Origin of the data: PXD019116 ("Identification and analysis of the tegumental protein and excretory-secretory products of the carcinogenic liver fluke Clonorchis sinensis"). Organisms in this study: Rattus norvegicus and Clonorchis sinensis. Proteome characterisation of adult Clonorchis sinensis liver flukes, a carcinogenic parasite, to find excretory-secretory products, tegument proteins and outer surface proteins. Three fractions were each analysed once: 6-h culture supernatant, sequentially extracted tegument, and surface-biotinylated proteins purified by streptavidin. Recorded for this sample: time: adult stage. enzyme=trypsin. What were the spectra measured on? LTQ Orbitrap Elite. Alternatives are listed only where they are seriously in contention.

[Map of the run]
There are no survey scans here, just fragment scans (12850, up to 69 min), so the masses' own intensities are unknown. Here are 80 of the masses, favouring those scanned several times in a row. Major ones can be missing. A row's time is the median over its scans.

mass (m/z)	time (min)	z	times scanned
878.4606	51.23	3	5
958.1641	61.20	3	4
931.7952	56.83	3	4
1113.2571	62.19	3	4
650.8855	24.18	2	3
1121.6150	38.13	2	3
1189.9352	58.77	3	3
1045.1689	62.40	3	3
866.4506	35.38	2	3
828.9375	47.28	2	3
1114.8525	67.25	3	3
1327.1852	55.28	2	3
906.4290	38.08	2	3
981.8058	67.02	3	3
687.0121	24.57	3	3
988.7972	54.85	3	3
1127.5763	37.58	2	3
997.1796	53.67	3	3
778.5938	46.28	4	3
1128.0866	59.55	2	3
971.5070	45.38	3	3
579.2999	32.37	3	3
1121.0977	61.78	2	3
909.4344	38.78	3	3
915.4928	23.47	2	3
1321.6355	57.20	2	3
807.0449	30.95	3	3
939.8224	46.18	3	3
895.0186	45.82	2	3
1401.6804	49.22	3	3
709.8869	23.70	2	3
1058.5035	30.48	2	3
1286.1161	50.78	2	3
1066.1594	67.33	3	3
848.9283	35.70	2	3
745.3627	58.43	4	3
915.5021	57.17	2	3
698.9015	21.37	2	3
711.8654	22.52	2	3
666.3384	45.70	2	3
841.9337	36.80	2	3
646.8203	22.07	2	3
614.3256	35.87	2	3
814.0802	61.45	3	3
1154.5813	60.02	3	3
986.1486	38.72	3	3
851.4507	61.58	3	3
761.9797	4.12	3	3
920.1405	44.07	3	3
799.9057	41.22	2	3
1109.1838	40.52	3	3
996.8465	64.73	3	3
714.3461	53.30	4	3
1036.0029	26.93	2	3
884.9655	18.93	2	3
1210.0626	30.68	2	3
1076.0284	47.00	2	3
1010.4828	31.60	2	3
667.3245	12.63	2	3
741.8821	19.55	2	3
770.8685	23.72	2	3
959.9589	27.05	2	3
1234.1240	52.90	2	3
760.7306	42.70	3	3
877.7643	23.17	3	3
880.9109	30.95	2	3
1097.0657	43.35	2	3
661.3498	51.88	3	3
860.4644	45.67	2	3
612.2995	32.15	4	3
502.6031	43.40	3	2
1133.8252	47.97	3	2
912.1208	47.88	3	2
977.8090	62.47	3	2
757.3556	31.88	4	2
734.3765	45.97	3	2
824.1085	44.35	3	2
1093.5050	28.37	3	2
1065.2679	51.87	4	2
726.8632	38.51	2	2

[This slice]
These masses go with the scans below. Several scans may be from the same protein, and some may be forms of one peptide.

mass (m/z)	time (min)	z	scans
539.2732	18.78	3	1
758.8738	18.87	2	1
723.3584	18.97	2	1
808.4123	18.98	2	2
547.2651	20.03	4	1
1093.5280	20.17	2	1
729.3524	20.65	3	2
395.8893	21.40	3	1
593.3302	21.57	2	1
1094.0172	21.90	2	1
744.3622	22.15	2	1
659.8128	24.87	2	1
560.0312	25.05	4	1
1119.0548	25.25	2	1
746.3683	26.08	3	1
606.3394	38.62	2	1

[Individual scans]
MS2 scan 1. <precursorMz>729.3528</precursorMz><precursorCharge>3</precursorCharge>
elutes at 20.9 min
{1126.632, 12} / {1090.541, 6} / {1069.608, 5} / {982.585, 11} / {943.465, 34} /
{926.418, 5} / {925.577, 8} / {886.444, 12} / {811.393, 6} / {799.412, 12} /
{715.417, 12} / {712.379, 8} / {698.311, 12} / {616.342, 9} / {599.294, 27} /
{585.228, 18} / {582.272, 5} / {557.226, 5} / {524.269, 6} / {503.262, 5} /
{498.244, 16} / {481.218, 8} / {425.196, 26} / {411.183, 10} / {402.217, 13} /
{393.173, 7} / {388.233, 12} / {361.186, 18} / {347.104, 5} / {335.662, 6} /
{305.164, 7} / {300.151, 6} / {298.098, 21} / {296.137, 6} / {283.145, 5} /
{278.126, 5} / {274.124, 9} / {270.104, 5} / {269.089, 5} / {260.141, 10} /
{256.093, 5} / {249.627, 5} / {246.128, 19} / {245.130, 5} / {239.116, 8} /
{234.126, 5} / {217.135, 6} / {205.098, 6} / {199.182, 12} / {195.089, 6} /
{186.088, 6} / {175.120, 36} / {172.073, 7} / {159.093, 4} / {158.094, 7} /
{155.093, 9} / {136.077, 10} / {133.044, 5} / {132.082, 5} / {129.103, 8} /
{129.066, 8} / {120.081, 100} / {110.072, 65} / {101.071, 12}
Matched peaks: 110.07 is imm(H) | 120.08 is imm(F) | 133.04 is imm(C(cam)) | 158.09 is y1-17 | 159.09 is imm(W) | 172.07 is internal GN | 175.12 is y1 | 195.09 is internal HG | 205.10 is internal FG | 239.12 is internal TH | 246.13 is internal C[Carbamidomethyl]I-28 | 249.63 is y4^2 | 260.14 is a2 | 270.10 is internal HC[Carbamidomethyl]-28 | 274.12 is internal C[Carbamidomethyl]I | 278.13 is internal THG-18 | 296.14 is internal THG | 298.10 is internal HC[Carbamidomethyl] | 300.15 is y5^2 | 361.19 is y3 | 411.18 is internal HC[Carbamidomethyl]I | 425.20 is b3 | 481.22 is y4-17 | 498.24 is y4 | 524.27 is internal HC[Carbamidomethyl]II | 582.27 is y5-17 | 585.23 is b4 | 599.29 is y5 | 698.31 is b5 | 712.38 is y6 | 799.41 is y7 | 811.39 is b6 | 886.44 is y8 | 943.47 is y9 | 1090.54 is y10
Possible peptides:
1) TWHC[Carbamidomethyl]IIGNNFGSSITHGER [99%]
Protein: Dynein light chain (CSKR_102064, A0A8T1MYU2)

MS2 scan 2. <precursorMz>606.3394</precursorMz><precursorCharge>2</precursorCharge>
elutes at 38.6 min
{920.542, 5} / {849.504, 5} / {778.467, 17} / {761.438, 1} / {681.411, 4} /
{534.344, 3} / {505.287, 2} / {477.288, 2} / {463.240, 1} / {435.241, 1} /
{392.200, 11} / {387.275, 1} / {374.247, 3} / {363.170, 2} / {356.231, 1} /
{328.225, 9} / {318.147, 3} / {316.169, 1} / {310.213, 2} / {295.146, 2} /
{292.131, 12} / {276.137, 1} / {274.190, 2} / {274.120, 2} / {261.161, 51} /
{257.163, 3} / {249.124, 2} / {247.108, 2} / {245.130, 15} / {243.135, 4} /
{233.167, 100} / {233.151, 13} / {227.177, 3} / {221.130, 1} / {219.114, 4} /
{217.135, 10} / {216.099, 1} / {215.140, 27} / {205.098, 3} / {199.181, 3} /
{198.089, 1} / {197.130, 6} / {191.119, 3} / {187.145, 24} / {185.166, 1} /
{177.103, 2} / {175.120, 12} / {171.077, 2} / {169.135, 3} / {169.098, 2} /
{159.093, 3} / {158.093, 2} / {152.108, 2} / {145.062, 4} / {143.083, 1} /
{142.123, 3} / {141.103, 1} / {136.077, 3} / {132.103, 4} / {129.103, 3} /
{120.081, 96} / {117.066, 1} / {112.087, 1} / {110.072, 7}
Matched peaks: 112.09 is imm(R-17) | 117.07 is a2 | 120.08 is imm(F) | 145.06 is b2 | 158.09 is y1-17 | 175.12 is y1 | 257.16 is y2-17 | 274.12 is b3-18 | 274.19 is y2 | 276.14 is internal GFA | 292.13 is b3 | 316.17 is internal APF | 363.17 is b4 | 387.28 is y3 | 392.20 is internal PFF | 463.24 is internal APFF | 505.29 is internal PFFI | 534.34 is y4 | 681.41 is y5 | 761.44 is y6-17 | 778.47 is y6 | 849.50 is y7 | 920.54 is y8
Possible peptides:
1) SGFAAPFFIVR [99%]
Protein: Cytochrome c oxidase subunit 7C, mitochondrial (Cox7c, P80432, Rattus norvegicus)

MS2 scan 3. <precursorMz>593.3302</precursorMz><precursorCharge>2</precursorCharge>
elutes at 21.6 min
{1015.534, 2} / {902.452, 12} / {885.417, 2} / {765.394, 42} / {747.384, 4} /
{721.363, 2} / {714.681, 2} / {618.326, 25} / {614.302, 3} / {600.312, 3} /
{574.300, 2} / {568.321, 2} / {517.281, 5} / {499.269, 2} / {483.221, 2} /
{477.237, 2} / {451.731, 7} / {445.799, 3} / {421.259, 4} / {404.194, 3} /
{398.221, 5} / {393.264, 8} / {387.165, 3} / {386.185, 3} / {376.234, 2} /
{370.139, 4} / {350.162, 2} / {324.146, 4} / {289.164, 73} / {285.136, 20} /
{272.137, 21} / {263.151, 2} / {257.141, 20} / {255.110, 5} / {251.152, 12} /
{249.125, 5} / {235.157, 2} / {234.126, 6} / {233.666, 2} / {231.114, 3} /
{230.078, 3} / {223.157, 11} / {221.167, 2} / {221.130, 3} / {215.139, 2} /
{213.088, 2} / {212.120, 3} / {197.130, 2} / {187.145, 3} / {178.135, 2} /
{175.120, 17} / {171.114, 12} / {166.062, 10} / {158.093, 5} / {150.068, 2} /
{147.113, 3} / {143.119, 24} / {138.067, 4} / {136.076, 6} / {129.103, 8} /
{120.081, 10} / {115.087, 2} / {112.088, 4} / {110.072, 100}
Matched peaks: 110.07 is imm(H) | 112.09 is imm(R-17) | 120.08 is imm(F) | 143.12 is a2 | 158.09 is y1-17 | 171.11 is b2 | 175.12 is y1 | 187.15 is internal TL-28 | 197.13 is internal TL-18 | 215.14 is internal TL | 221.13 is internal FT-28 | 223.16 is internal LH-28 | 230.08 is internal DN | 231.11 is internal FT-18 | 249.13 is internal FT | 251.15 is internal LH | 257.14 is internal HF-28 | 272.14 is y2-17 | 285.14 is internal HF | 289.16 is y2 | 386.19 is y3-18 | 387.17 is y3-17 | 393.26 is a4 | 398.22 is internal LHF | 404.19 is y3 | 421.26 is b4 | 451.73 is y7^2 | 477.24 is internal FTLD | 499.27 is y4-18 | 517.28 is y4 | 568.32 is b5 | 600.31 is y5-18 | 618.33 is y5 | 747.38 is y6-18 | 765.39 is y6 | 885.42 is y7-17 | 902.45 is y7 | 1015.53 is y8
Possible peptides:
1) GLLHFTLDNR [99%]
Protein: Dynein light chain (CSKR_102064, A0A8T1MYU2)

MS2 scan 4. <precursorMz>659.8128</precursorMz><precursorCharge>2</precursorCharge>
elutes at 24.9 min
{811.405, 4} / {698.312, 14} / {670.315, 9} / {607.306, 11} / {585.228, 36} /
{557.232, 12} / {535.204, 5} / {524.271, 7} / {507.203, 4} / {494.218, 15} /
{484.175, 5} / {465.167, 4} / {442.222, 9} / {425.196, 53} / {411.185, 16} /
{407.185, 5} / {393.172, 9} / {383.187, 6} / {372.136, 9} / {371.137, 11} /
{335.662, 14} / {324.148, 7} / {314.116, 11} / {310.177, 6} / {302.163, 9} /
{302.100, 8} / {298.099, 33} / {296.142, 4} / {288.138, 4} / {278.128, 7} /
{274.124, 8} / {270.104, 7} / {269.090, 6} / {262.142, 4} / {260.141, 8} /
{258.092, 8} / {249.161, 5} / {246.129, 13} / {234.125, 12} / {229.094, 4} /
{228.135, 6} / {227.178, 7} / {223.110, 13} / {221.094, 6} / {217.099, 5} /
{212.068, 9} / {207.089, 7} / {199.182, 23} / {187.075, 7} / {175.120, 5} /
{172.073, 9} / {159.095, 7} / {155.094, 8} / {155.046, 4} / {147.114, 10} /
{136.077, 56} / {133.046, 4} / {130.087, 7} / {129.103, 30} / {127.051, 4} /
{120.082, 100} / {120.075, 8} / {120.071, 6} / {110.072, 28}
Against scan 1, this peptide measures about 867.43 Da lighter. Recurring here: that scan's b3, b4, b5 and b6. Moved by the same mass: scan 1's y10 to 223.11 (y2 here).
Matched peaks: 110.07 is imm(H) | 120.08 is imm(F) | 133.05 is imm(C(cam)) | 159.10 is imm(W) | 223.11 is y2 | 260.14 is a2 | 288.14 is b2 | 407.19 is b3-18 | 411.19 is internal HC[Carbamidomethyl]I | 425.20 is b3 | 524.27 is internal HC[Carbamidomethyl]II | 557.23 is a4 | 585.23 is b4 | 670.32 is a5 | 698.31 is b5 | 811.41 is b6
Possible peptides:
1) TWHC[Carbamidomethyl]IIGNNFG [99%]
Protein: Dynein light chain (CSKR_102064, A0A8T1MYU2)

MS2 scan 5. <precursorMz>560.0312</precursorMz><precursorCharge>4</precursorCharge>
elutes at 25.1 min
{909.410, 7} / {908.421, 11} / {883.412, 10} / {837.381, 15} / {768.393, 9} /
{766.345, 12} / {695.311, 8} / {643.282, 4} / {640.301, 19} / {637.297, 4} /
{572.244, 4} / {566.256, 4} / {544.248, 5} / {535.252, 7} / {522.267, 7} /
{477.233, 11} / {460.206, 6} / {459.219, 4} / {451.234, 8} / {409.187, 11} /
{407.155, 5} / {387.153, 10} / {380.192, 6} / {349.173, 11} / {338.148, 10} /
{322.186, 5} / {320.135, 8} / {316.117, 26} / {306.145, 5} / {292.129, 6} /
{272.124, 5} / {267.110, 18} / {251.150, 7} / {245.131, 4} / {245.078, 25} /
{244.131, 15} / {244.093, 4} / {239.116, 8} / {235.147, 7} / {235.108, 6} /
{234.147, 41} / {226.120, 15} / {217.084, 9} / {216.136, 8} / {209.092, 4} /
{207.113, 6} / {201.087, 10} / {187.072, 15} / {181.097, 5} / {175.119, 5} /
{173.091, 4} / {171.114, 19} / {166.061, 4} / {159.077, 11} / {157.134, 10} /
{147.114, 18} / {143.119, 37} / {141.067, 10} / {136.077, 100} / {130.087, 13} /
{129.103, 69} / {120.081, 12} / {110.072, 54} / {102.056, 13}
Matched peaks: 102.06 is imm(E) | 110.07 is imm(H) | 129.10 is y1-18 | 130.09 is y1-17 | 136.08 is imm(Y) | 143.12 is a2 | 147.11 is y1 | 159.08 is internal AD-28 | 171.11 is b2 | 173.09 is internal EA-28 | 187.07 is internal AD | 201.09 is internal EA | 207.11 is internal AY-28 | 216.14 is y2-18 | 217.08 is internal DE-28 | 234.15 is y2 | 235.11 is internal AY | 239.12 is internal HE-28 | 244.09 is internal QD | 244.13 is internal DK | 245.08 is internal DE | 251.15 is internal IH | 267.11 is internal HE | 272.12 is internal EAA | 292.13 is internal YQ | 306.15 is internal AAY | 316.12 is internal ADE | 320.14 is internal HEA-18 | 322.19 is internal AIH | 338.15 is internal HEA | 349.17 is y3 | 380.19 is internal IHE | 387.15 is internal ADEA | 407.16 is internal YQD | 409.19 is internal HEAA | 451.23 is internal EAIH | 459.22 is y4-18 | 460.21 is y4-17 | 477.23 is y4 | 535.25 is internal DKYQ | 640.30 is y5 | 768.39 is y6 | 883.41 is y7
Possible peptides:
1) VADEAIHEAAYALDKYQDSK [90%]
Protein: Dynein light chain (CSKR_102064, A0A8T1MYU2)

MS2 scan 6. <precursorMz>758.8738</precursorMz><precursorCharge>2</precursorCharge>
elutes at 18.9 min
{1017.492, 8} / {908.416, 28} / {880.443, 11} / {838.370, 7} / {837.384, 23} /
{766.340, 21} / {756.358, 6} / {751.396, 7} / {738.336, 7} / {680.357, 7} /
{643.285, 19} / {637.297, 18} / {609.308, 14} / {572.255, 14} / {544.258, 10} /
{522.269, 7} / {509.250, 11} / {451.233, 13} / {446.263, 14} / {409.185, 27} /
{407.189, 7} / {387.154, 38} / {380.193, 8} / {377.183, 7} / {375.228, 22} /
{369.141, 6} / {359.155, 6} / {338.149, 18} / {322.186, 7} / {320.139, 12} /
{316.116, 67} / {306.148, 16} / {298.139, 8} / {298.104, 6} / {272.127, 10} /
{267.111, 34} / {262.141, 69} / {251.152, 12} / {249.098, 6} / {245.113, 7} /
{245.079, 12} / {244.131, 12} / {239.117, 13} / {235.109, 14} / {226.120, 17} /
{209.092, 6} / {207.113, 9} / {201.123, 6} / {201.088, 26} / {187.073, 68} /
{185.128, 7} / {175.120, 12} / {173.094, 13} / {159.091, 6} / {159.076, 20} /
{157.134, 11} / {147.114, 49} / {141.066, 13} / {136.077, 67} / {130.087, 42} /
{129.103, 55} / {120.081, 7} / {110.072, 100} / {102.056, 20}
Matched peaks: 102.06 is imm(E) | 110.07 is imm(H) | 129.10 is y1-18 | 130.09 is y1-17 | 136.08 is imm(Y) | 147.11 is y1 | 157.13 is internal AI-28 | 159.08 is a2 | 173.09 is internal EA-28 | 185.13 is internal AI | 187.07 is b2 | 201.09 is internal EA | 207.11 is internal AY-28 | 235.11 is internal AY | 239.12 is internal HE-28 | 244.13 is y2-18 | 245.08 is internal DE | 245.11 is y2-17 | 249.10 is internal HE-18 | 251.15 is internal IH | 262.14 is y2 | 267.11 is internal HE | 272.13 is internal EAA | 298.10 is b3-18 | 306.15 is internal AAY | 316.12 is b3 | 320.14 is internal HEA-18 | 338.15 is internal HEA | 359.16 is a4 | 369.14 is b4-18 | 375.23 is y3 | 377.18 is internal AAYA | 380.19 is internal IHE | 387.15 is b4 | 409.19 is internal HEAA | 446.26 is y4 | 451.23 is internal EAIH | 509.25 is y9^2 | 637.30 is b6 | 680.36 is y6 | 751.40 is y7 | 766.34 is b7 | 837.38 is b8 | 880.44 is y8 | 908.42 is b9 | 1017.49 is y9
Possible peptides:
1) ADEAIHEAAYALDK [99%]
Protein: Dynein light chain (CSKR_102064, A0A8T1MYU2)

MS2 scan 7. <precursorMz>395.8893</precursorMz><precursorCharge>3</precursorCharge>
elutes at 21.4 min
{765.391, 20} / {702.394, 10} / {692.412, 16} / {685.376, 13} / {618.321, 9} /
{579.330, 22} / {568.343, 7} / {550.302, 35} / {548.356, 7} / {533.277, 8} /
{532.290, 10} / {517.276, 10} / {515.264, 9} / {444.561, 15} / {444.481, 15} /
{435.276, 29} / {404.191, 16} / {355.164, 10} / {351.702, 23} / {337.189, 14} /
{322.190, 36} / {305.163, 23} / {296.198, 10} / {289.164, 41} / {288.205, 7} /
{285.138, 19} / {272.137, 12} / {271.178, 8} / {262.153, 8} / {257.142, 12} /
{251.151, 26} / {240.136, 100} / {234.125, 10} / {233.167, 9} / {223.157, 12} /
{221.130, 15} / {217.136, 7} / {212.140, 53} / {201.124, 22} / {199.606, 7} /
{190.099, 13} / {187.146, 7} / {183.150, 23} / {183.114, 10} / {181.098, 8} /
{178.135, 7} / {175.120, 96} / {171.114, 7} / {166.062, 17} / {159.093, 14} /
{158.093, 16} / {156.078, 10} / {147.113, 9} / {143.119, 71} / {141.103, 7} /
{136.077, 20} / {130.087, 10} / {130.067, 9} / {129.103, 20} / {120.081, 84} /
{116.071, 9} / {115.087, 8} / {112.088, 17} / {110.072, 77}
The same neutral mass as scan 3, in a different charge state and at about the same time. The peaks in common include that scan's b2, y1, y2, y3, y4, y5 and y6.
Matched peaks: 110.07 is imm(H) | 112.09 is imm(R-17) | 120.08 is imm(F) | 143.12 is a2 | 158.09 is y1-17 | 171.11 is b2 | 175.12 is y1 | 272.14 is y2-17 | 289.16 is y2 | 404.19 is y3 | 517.28 is y4 | 618.32 is y5 | 765.39 is y6
Possible peptides:
1) GLLHFTLDNR [99%]
Protein: Dynein light chain (CSKR_102064, A0A8T1MYU2)

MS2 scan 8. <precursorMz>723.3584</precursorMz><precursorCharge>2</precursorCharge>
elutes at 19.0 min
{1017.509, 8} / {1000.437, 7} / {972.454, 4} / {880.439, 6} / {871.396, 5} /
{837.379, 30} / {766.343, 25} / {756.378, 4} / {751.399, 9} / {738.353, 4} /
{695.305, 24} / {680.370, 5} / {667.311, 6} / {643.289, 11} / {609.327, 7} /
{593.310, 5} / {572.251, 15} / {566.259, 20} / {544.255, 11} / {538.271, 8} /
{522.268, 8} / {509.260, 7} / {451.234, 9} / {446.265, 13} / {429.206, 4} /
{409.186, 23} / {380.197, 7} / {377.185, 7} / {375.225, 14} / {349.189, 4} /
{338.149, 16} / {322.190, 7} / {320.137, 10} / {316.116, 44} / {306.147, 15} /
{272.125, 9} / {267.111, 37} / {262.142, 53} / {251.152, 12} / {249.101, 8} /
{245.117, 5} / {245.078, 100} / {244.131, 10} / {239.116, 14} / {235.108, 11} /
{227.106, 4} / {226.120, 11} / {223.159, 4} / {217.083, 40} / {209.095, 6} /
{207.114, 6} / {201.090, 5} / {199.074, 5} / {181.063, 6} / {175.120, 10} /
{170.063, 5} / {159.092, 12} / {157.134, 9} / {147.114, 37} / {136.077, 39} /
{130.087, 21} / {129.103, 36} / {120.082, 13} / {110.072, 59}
Against scan 6, this peptide measures about 71.03 Da lighter. The peaks in common include that scan's y2, y3, y4, y6, y7, y8, y9 and y9^2. Moved by the same mass: that scan's b3 to 245.08 (b2 here), b4 to 316.12 (b3 here), b6 to 566.26 (b5 here), b7 to 695.31 (b6 here), b8 to 766.34 (b7 here).
Matched peaks: 110.07 is imm(H) | 129.10 is y1-18 | 130.09 is y1-17 | 136.08 is imm(Y) | 147.11 is y1 | 201.09 is internal EA | 207.11 is internal AY-28 | 217.08 is a2 | 235.11 is internal AY | 239.12 is internal HE-28 | 244.13 is y2-18 | 245.08 is b2 | 245.12 is y2-17 | 249.10 is internal HE-18 | 251.15 is internal IH | 262.14 is y2 | 267.11 is internal HE | 272.13 is internal EAA | 306.15 is internal AAY | 316.12 is b3 | 320.14 is internal HEA-18 | 322.19 is internal AIH | 338.15 is internal HEA | 375.23 is y3 | 377.19 is internal AAYA | 380.20 is internal IHE | 409.19 is internal HEAA | 429.21 is b4 | 446.27 is y4 | 451.23 is internal EAIH | 509.26 is y9^2 | 566.26 is b5 | 609.33 is y5 | 667.31 is a6 | 680.37 is y6 | 695.31 is b6 | 751.40 is y7 | 766.34 is b7 | 837.38 is b8 | 880.44 is y8 | 972.45 is a9 | 1000.44 is b9 | 1017.51 is y9
Possible peptides:
1) DEAIHEAAYALDK [99%]
Protein: Dynein light chain (CSKR_102064, A0A8T1MYU2)

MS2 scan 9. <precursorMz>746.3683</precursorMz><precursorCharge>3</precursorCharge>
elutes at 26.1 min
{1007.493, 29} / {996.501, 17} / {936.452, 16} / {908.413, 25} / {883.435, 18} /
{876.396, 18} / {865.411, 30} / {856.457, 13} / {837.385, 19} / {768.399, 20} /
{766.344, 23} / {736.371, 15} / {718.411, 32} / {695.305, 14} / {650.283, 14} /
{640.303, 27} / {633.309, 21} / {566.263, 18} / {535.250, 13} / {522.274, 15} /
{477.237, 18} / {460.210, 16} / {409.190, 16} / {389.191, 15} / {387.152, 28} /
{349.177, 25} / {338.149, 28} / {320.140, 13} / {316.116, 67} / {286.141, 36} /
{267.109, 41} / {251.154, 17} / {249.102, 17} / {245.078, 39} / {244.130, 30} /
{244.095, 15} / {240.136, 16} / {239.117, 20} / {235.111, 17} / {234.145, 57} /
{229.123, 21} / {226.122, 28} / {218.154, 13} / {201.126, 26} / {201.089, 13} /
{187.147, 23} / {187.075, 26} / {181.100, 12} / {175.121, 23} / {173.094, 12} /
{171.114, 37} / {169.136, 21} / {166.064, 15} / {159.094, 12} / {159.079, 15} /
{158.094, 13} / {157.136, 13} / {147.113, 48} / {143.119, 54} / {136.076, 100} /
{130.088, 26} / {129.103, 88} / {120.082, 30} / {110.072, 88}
Same neutral mass as scan 5, at another charge. Recurring here: that scan's b2, y1, y2, y3, y4, y5 and y6.
Matched peaks: 110.07 is imm(H) | 129.10 is y1-18 | 130.09 is y1-17 | 136.08 is imm(Y) | 143.12 is a2 | 147.11 is y1 | 159.08 is internal AD-28 | 171.11 is b2 | 173.09 is internal EA-28 | 187.08 is internal AD | 201.09 is internal EA | 201.13 is internal LD-28 | 229.12 is internal LD | 234.15 is y2 | 235.11 is internal AY | 239.12 is y4^2 | 244.10 is internal QD | 244.13 is internal DK | 245.08 is internal DE | 249.10 is internal HE-18 | 251.15 is internal IH | 267.11 is internal HE | 286.14 is b3 | 316.12 is internal ADE | 320.14 is internal HEA-18 | 338.15 is internal HEA | 349.18 is y3 | 387.15 is internal ADEA | 409.19 is internal HEAA | 460.21 is y4-17 | 477.24 is y4 | 640.30 is y5 | 736.37 is b7 | 768.40 is y6 | 865.41 is b8 | 883.44 is y7 | 936.45 is b9 | 996.50 is y8 | 1007.49 is b10
Possible peptides:
1) VADEAIHEAAYALDKYQDSK [99%]
Protein: Dynein light chain (CSKR_102064, A0A8T1MYU2)

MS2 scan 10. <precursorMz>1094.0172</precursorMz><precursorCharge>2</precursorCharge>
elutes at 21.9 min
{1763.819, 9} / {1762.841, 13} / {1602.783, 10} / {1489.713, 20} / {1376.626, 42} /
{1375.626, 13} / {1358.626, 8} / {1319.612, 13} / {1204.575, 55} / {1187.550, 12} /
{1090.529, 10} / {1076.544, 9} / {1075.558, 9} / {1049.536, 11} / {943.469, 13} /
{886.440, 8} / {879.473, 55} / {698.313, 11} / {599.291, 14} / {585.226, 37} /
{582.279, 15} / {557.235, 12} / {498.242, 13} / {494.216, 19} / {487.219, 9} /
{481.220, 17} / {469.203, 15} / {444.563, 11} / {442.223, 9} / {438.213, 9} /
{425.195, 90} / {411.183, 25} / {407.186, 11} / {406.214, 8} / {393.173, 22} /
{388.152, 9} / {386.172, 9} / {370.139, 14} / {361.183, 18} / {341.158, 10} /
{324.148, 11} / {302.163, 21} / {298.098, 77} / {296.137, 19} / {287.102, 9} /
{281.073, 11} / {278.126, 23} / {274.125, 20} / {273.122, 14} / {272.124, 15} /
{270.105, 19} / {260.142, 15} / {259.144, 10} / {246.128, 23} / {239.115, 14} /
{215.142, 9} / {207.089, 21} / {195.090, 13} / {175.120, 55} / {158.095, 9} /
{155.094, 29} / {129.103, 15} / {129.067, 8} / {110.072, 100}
Against scan 1, the neutral mass is about 0.98 Da heavier. Recurring here: scan 1's b5, y1, y3, y4, y5, y8, y9 and y10.
Matched peaks: 110.07 is imm(H) | 158.10 is y1-17 | 175.12 is y1 | 195.09 is internal HG | 215.14 is internal IT | 239.12 is internal TH | 246.13 is internal C[Carbamidomethyl]I-28 | 260.14 is a2 | 270.11 is internal HC[Carbamidomethyl]-28 | 274.13 is internal C[Carbamidomethyl]I | 278.13 is internal THG-18 | 287.10 is internal GN[Deamidated]N | 296.14 is internal THG | 298.10 is internal HC[Carbamidomethyl] | 324.15 is internal WH | 361.18 is y3 | 407.19 is b3-18 | 411.18 is internal HC[Carbamidomethyl]I | 425.20 is b3 | 481.22 is y4-17 | 498.24 is y4 | 557.24 is a4 | 585.23 is b4 | 599.29 is y5 | 698.31 is b5 | 886.44 is y8 | 943.47 is y9 | 1090.53 is y10 | 1187.55 is y11-17 | 1204.58 is y11 | 1319.61 is y12 | 1358.63 is y13-18 | 1376.63 is y13 | 1489.71 is y14 | 1602.78 is y15 | 1762.84 is y16
Possible peptides:
1) TWHC[Carbamidomethyl]IIGN[Deamidated]NFGSSITHGER [99%]
Protein: Dynein light chain (CSKR_102064, A0A8T1MYU2)

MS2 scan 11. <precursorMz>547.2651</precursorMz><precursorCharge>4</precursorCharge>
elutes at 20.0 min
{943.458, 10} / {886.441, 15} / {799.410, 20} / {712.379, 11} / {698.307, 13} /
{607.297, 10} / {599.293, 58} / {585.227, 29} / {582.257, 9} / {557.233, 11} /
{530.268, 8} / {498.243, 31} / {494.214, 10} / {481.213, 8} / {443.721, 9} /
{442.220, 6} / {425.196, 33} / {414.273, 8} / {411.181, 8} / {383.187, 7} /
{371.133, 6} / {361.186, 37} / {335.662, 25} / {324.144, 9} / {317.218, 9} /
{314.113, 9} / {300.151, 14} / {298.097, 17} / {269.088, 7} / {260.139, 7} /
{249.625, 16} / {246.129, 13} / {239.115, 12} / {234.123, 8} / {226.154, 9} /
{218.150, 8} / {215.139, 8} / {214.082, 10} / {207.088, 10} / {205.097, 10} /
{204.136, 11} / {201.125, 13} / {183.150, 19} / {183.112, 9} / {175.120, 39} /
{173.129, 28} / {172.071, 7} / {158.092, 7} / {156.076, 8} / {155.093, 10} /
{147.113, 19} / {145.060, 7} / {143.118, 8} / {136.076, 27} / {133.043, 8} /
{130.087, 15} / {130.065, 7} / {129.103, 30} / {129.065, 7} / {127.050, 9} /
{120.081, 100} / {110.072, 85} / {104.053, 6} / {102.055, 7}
Same neutral mass as scan 1, in a different charge state. The peaks in common include scan 1's y4, y4^2, y5, y5^2, y6, y7, y8 and y9.
Matched peaks: 102.06 is imm(E) | 110.07 is imm(H) | 120.08 is imm(F) | 127.05 is internal GS-18 | 133.04 is imm(C(cam)) | 145.06 is internal GS | 158.09 is y1-17 | 172.07 is internal GN | 173.13 is internal SI-28 | 175.12 is y1 | 183.11 is internal SI-18 | 201.13 is internal SI | 205.10 is internal FG | 215.14 is internal IT | 239.12 is internal TH | 249.63 is y4^2 | 260.14 is a2 | 298.10 is internal HC[Carbamidomethyl] | 300.15 is y5^2 | 361.19 is y3 | 411.18 is internal HC[Carbamidomethyl]I | 425.20 is b3 | 443.72 is y8^2 | 481.21 is y4-17 | 498.24 is y4 | 557.23 is a4 | 582.26 is y5-17 | 585.23 is b4 | 599.29 is y5 | 698.31 is b5 | 712.38 is y6 | 799.41 is y7 | 886.44 is y8 | 943.46 is y9
Possible peptides:
1) TWHC[Carbamidomethyl]IIGNNFGSSITHGER [99%]
Protein: Dynein light chain (CSKR_102064, A0A8T1MYU2)

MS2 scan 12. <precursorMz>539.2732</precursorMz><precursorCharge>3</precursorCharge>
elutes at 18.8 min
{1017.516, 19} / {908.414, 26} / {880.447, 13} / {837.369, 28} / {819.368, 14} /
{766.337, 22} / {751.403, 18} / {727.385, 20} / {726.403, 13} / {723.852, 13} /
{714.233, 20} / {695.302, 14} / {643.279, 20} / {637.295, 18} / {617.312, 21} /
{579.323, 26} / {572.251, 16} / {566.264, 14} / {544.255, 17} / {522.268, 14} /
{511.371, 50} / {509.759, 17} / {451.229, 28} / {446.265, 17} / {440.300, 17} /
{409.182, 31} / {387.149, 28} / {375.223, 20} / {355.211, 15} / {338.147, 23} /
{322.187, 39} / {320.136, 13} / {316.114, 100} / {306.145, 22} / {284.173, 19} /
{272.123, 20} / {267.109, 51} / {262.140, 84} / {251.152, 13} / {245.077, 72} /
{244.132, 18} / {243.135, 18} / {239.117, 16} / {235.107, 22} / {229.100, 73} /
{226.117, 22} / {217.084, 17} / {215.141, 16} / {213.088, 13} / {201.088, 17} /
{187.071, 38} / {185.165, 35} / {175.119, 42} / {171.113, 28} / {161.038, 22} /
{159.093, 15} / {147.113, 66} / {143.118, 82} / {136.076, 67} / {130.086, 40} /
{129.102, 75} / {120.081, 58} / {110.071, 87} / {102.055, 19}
Relative to scan 6, the neutral mass is about 99.06 Da heavier. The peaks in common include that scan's y1, y2, y3, y4, y7 and y8.
Matched peaks: 102.06 is imm(E) | 110.07 is imm(H) | 129.10 is y1-18 | 130.09 is y1-17 | 136.08 is imm(Y) | 143.12 is a2 | 147.11 is y1 | 171.11 is b2 | 244.13 is y2-18 | 262.14 is y2 | 272.12 is internal EAA | 306.15 is internal AAY | 316.11 is internal ADE | 320.14 is internal HEA-18 | 322.19 is internal AIH | 338.15 is internal HEA | 375.22 is y3 | 409.18 is internal HEAA | 446.27 is y4 | 451.23 is internal EAIH | 751.40 is y7 | 880.45 is y8 | 1017.52 is y9
Possible peptides:
1) VADEAIHEAAYALDK [99%]
Protein: Dynein light chain (CSKR_102064, A0A8T1MYU2)

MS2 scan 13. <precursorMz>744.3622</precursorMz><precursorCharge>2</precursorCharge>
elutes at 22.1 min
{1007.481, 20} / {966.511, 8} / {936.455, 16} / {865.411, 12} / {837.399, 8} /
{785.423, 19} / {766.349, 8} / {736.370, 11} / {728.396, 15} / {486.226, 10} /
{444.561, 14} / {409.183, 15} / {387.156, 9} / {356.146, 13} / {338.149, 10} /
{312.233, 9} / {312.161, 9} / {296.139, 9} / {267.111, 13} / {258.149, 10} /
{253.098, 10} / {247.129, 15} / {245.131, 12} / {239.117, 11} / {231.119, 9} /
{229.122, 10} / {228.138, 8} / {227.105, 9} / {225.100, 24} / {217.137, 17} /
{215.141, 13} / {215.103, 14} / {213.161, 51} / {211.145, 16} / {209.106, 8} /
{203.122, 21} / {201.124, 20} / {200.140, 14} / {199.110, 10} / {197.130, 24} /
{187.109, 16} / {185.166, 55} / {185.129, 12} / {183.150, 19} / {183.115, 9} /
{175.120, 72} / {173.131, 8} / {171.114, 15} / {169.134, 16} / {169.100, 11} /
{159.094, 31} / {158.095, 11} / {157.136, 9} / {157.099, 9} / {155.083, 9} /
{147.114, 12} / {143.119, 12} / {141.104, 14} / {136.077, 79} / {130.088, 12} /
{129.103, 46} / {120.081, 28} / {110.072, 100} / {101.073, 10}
Against scan 9, the neutral mass is about 749.37 Da lighter. Recurring here: scan 9's b2, b7, b8, b9 and b10. Shifted by that mass: that scan's y8 to 247.13 (y2 here).
Matched peaks: 110.07 is imm(H) | 136.08 is imm(Y) | 143.12 is a2 | 171.11 is b2 | 229.12 is y2-18 | 247.13 is y2 | 258.15 is a3 | 338.15 is internal HEA | 387.16 is internal ADEA | 409.18 is internal HEAA | 486.23 is b5 | 736.37 is b7 | 865.41 is b8 | 936.46 is b9 | 1007.48 is b10
Possible peptides:
1) VADEAIHEAAYALD [75%]
2) other [25%]
Protein: Dynein light chain (CSKR_102064, A0A8T1MYU2), if the peptide is right

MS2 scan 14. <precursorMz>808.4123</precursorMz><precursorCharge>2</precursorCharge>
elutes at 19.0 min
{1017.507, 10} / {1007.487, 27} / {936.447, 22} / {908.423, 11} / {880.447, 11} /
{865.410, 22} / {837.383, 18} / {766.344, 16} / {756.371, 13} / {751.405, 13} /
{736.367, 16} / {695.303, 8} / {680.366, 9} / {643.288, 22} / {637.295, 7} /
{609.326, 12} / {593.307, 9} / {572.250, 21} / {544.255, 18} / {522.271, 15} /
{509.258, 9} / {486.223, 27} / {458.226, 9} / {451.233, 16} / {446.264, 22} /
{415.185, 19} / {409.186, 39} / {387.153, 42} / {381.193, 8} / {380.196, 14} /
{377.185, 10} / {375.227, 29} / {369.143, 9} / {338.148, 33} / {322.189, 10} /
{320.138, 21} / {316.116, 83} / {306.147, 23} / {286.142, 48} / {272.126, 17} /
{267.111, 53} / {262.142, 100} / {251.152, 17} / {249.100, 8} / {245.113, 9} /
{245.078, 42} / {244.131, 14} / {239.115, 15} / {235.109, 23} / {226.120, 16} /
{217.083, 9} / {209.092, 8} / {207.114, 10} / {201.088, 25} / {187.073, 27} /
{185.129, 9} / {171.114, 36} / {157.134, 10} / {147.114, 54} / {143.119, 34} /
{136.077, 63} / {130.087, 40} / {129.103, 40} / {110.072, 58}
The same neutral mass as scan 12, in a different charge state and at about the same time. The peaks in common include scan 12's b2, y1, y2, y3, y4, y7, y8 and y9.
Matched peaks: 110.07 is imm(H) | 129.10 is y1-18 | 130.09 is y1-17 | 136.08 is imm(Y) | 143.12 is a2 | 147.11 is y1 | 157.13 is internal AI-28 | 171.11 is b2 | 185.13 is internal AI | 187.07 is internal AD | 201.09 is internal EA | 207.11 is internal AY-28 | 217.08 is internal DE-28 | 235.11 is internal AY | 239.12 is internal HE-28 | 244.13 is y2-18 | 245.08 is internal DE | 245.11 is y2-17 | 249.10 is internal HE-18 | 251.15 is internal IH | 262.14 is y2 | 267.11 is internal HE | 272.13 is internal EAA | 286.14 is b3 | 306.15 is internal AAY | 316.12 is internal ADE | 320.14 is internal HEA-18 | 322.19 is internal AIH | 338.15 is internal HEA | 375.23 is y3 | 377.19 is internal AAYA | 380.20 is internal IHE | 387.15 is internal ADEA | 409.19 is internal HEAA | 415.19 is b4 | 446.26 is y4 | 451.23 is internal EAIH | 458.23 is a5 | 486.22 is b5 | 509.26 is y9^2 | 609.33 is y5 | 680.37 is y6 | 736.37 is b7 | 751.41 is y7 | 865.41 is b8 | 880.45 is y8 | 936.45 is b9 | 1007.49 is b10 | 1017.51 is y9
Possible peptides:
1) VADEAIHEAAYALDK [99%]
Protein: Dynein light chain (CSKR_102064, A0A8T1MYU2)

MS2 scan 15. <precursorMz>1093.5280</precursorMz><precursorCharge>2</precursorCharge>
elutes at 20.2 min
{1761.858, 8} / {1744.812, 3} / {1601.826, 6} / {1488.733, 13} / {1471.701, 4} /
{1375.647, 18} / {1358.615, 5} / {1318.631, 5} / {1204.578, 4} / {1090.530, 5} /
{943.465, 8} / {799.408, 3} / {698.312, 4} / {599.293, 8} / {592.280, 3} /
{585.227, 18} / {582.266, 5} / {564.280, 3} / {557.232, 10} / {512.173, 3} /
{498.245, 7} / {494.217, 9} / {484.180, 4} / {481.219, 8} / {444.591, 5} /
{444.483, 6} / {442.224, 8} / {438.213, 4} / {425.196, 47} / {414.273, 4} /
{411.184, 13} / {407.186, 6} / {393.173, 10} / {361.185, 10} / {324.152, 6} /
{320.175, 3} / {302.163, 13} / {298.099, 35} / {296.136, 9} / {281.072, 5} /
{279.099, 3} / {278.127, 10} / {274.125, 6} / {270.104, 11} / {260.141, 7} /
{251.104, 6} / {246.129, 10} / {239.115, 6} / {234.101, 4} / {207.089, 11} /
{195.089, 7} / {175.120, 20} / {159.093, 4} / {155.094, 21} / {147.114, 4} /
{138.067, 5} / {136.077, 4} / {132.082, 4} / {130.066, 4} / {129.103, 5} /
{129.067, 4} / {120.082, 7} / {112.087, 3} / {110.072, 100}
Same neutral mass as scan 1, in a different charge state. Recurring here: scan 1's b5, y1, y3, y4, y5, y7, y9 and y10.
Matched peaks: 110.07 is imm(H) | 112.09 is imm(R-17) | 120.08 is imm(F) | 159.09 is imm(W) | 175.12 is y1 | 195.09 is internal HG | 239.12 is internal TH | 246.13 is internal C[Carbamidomethyl]I-28 | 260.14 is a2 | 270.10 is internal HC[Carbamidomethyl]-28 | 274.13 is internal C[Carbamidomethyl]I | 278.13 is internal THG-18 | 296.14 is internal THG | 298.10 is internal HC[Carbamidomethyl] | 361.19 is y3 | 407.19 is b3-18 | 411.18 is internal HC[Carbamidomethyl]I | 425.20 is b3 | 481.22 is y4-17 | 484.18 is internal WHC[Carbamidomethyl] | 498.25 is y4 | 557.23 is a4 | 582.27 is y5-17 | 585.23 is b4 | 599.29 is y5 | 698.31 is b5 | 799.41 is y7 | 943.47 is y9 | 1090.53 is y10 | 1204.58 is y11 | 1318.63 is y12 | 1358.62 is y13-17 | 1375.65 is y13 | 1471.70 is y14-17 | 1488.73 is y14 | 1601.83 is y15 | 1744.81 is y16-17 | 1761.86 is y16
Possible peptides:
1) TWHC[Carbamidomethyl]IIGNNFGSSITHGER [99%]
Protein: Dynein light chain (CSKR_102064, A0A8T1MYU2)

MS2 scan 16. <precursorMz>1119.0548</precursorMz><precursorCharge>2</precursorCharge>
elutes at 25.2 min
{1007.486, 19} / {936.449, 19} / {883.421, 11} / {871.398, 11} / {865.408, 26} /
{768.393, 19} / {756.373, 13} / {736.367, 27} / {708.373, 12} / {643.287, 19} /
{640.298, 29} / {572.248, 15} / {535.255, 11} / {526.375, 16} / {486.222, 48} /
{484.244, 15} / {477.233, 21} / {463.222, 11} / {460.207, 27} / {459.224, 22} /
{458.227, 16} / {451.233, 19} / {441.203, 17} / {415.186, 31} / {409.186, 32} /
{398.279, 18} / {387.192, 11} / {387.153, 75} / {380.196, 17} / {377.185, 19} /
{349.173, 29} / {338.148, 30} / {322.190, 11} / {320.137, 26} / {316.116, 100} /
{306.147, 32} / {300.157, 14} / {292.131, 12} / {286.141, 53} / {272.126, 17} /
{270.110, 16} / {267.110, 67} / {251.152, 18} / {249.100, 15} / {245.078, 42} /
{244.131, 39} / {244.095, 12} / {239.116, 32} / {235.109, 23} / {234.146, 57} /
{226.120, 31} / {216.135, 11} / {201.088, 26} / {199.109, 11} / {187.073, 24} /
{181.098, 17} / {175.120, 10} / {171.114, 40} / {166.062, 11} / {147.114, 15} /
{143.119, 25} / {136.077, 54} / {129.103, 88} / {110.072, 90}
The same neutral mass as scan 5, in a different charge state and at about the same time. The peaks in common include scan 5's b2, y1, y2, y3, y4, y5, y6 and y7.
Matched peaks: 110.07 is imm(H) | 129.10 is y1-18 | 136.08 is imm(Y) | 143.12 is a2 | 147.11 is y1 | 171.11 is b2 | 216.14 is y2-18 | 234.15 is y2 | 272.13 is internal EAA | 286.14 is b3 | 300.16 is internal ALD | 306.15 is internal AAY | 316.12 is internal ADE | 320.14 is internal HEA-18 | 322.19 is internal AIH | 338.15 is internal HEA | 349.17 is y3 | 377.19 is internal AAYA | 380.20 is internal IHE | 387.15 is internal ADEA | 387.19 is a4 | 409.19 is internal HEAA | 415.19 is b4 | 451.23 is internal EAIH | 458.23 is a5 | 459.22 is y4-18 | 460.21 is y4-17 | 463.22 is internal YALD | 477.23 is y4 | 486.22 is b5 | 535.26 is internal DKYQ | 640.30 is y5 | 708.37 is a7 | 736.37 is b7 | 768.39 is y6 | 865.41 is b8 | 883.42 is y7 | 936.45 is b9 | 1007.49 is b10
Possible peptides:
1) VADEAIHEAAYALDKYQDSK [99%]
Protein: Dynein light chain (CSKR_102064, A0A8T1MYU2)

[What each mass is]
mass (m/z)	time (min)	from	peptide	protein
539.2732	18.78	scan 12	VADEAIHEAAYALDK	Dynein light chain (A0A8T1MYU2)
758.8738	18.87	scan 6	ADEAIHEAAYALDK	Dynein light chain (A0A8T1MYU2)
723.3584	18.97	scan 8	DEAIHEAAYALDK	Dynein light chain (A0A8T1MYU2)
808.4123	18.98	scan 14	VADEAIHEAAYALDK	Dynein light chain (A0A8T1MYU2)
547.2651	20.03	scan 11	TWHC[Carbamidomethyl]IIGNNFGSSITHGER	Dynein light chain (A0A8T1MYU2)
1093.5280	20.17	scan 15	TWHC[Carbamidomethyl]IIGNNFGSSITHGER	Dynein light chain (A0A8T1MYU2)
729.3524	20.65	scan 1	TWHC[Carbamidomethyl]IIGNNFGSSITHGER	Dynein light chain (A0A8T1MYU2)
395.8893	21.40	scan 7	GLLHFTLDNR	Dynein light chain (A0A8T1MYU2)
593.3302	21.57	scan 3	GLLHFTLDNR	Dynein light chain (A0A8T1MYU2)
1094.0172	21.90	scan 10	TWHC[Carbamidomethyl]IIGN[Deamidated]NFGSSITHGER	Dynein light chain (A0A8T1MYU2)
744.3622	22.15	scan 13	VADEAIHEAAYALD (uncertain)	Dynein light chain (A0A8T1MYU2), if the peptide is right
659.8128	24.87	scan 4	TWHC[Carbamidomethyl]IIGNNFG	Dynein light chain (A0A8T1MYU2)
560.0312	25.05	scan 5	VADEAIHEAAYALDKYQDSK	Dynein light chain (A0A8T1MYU2)
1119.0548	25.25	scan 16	VADEAIHEAAYALDKYQDSK	Dynein light chain (A0A8T1MYU2)
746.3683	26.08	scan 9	VADEAIHEAAYALDKYQDSK	Dynein light chain (A0A8T1MYU2)
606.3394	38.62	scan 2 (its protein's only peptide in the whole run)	SGFAAPFFIVR	Cox7c (rests on one peptide)

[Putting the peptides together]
- Scans 1, 3, 4, 5, 6, 7, 8, 9, 10, 11, 12, 14, 15 and 16: 7 peptides of Dynein light chain (CSKR_102064, A0A8T1MYU2). These scans cover residues 17-36 and 53-81 of its 89 residues. Scan 13 may belong here too.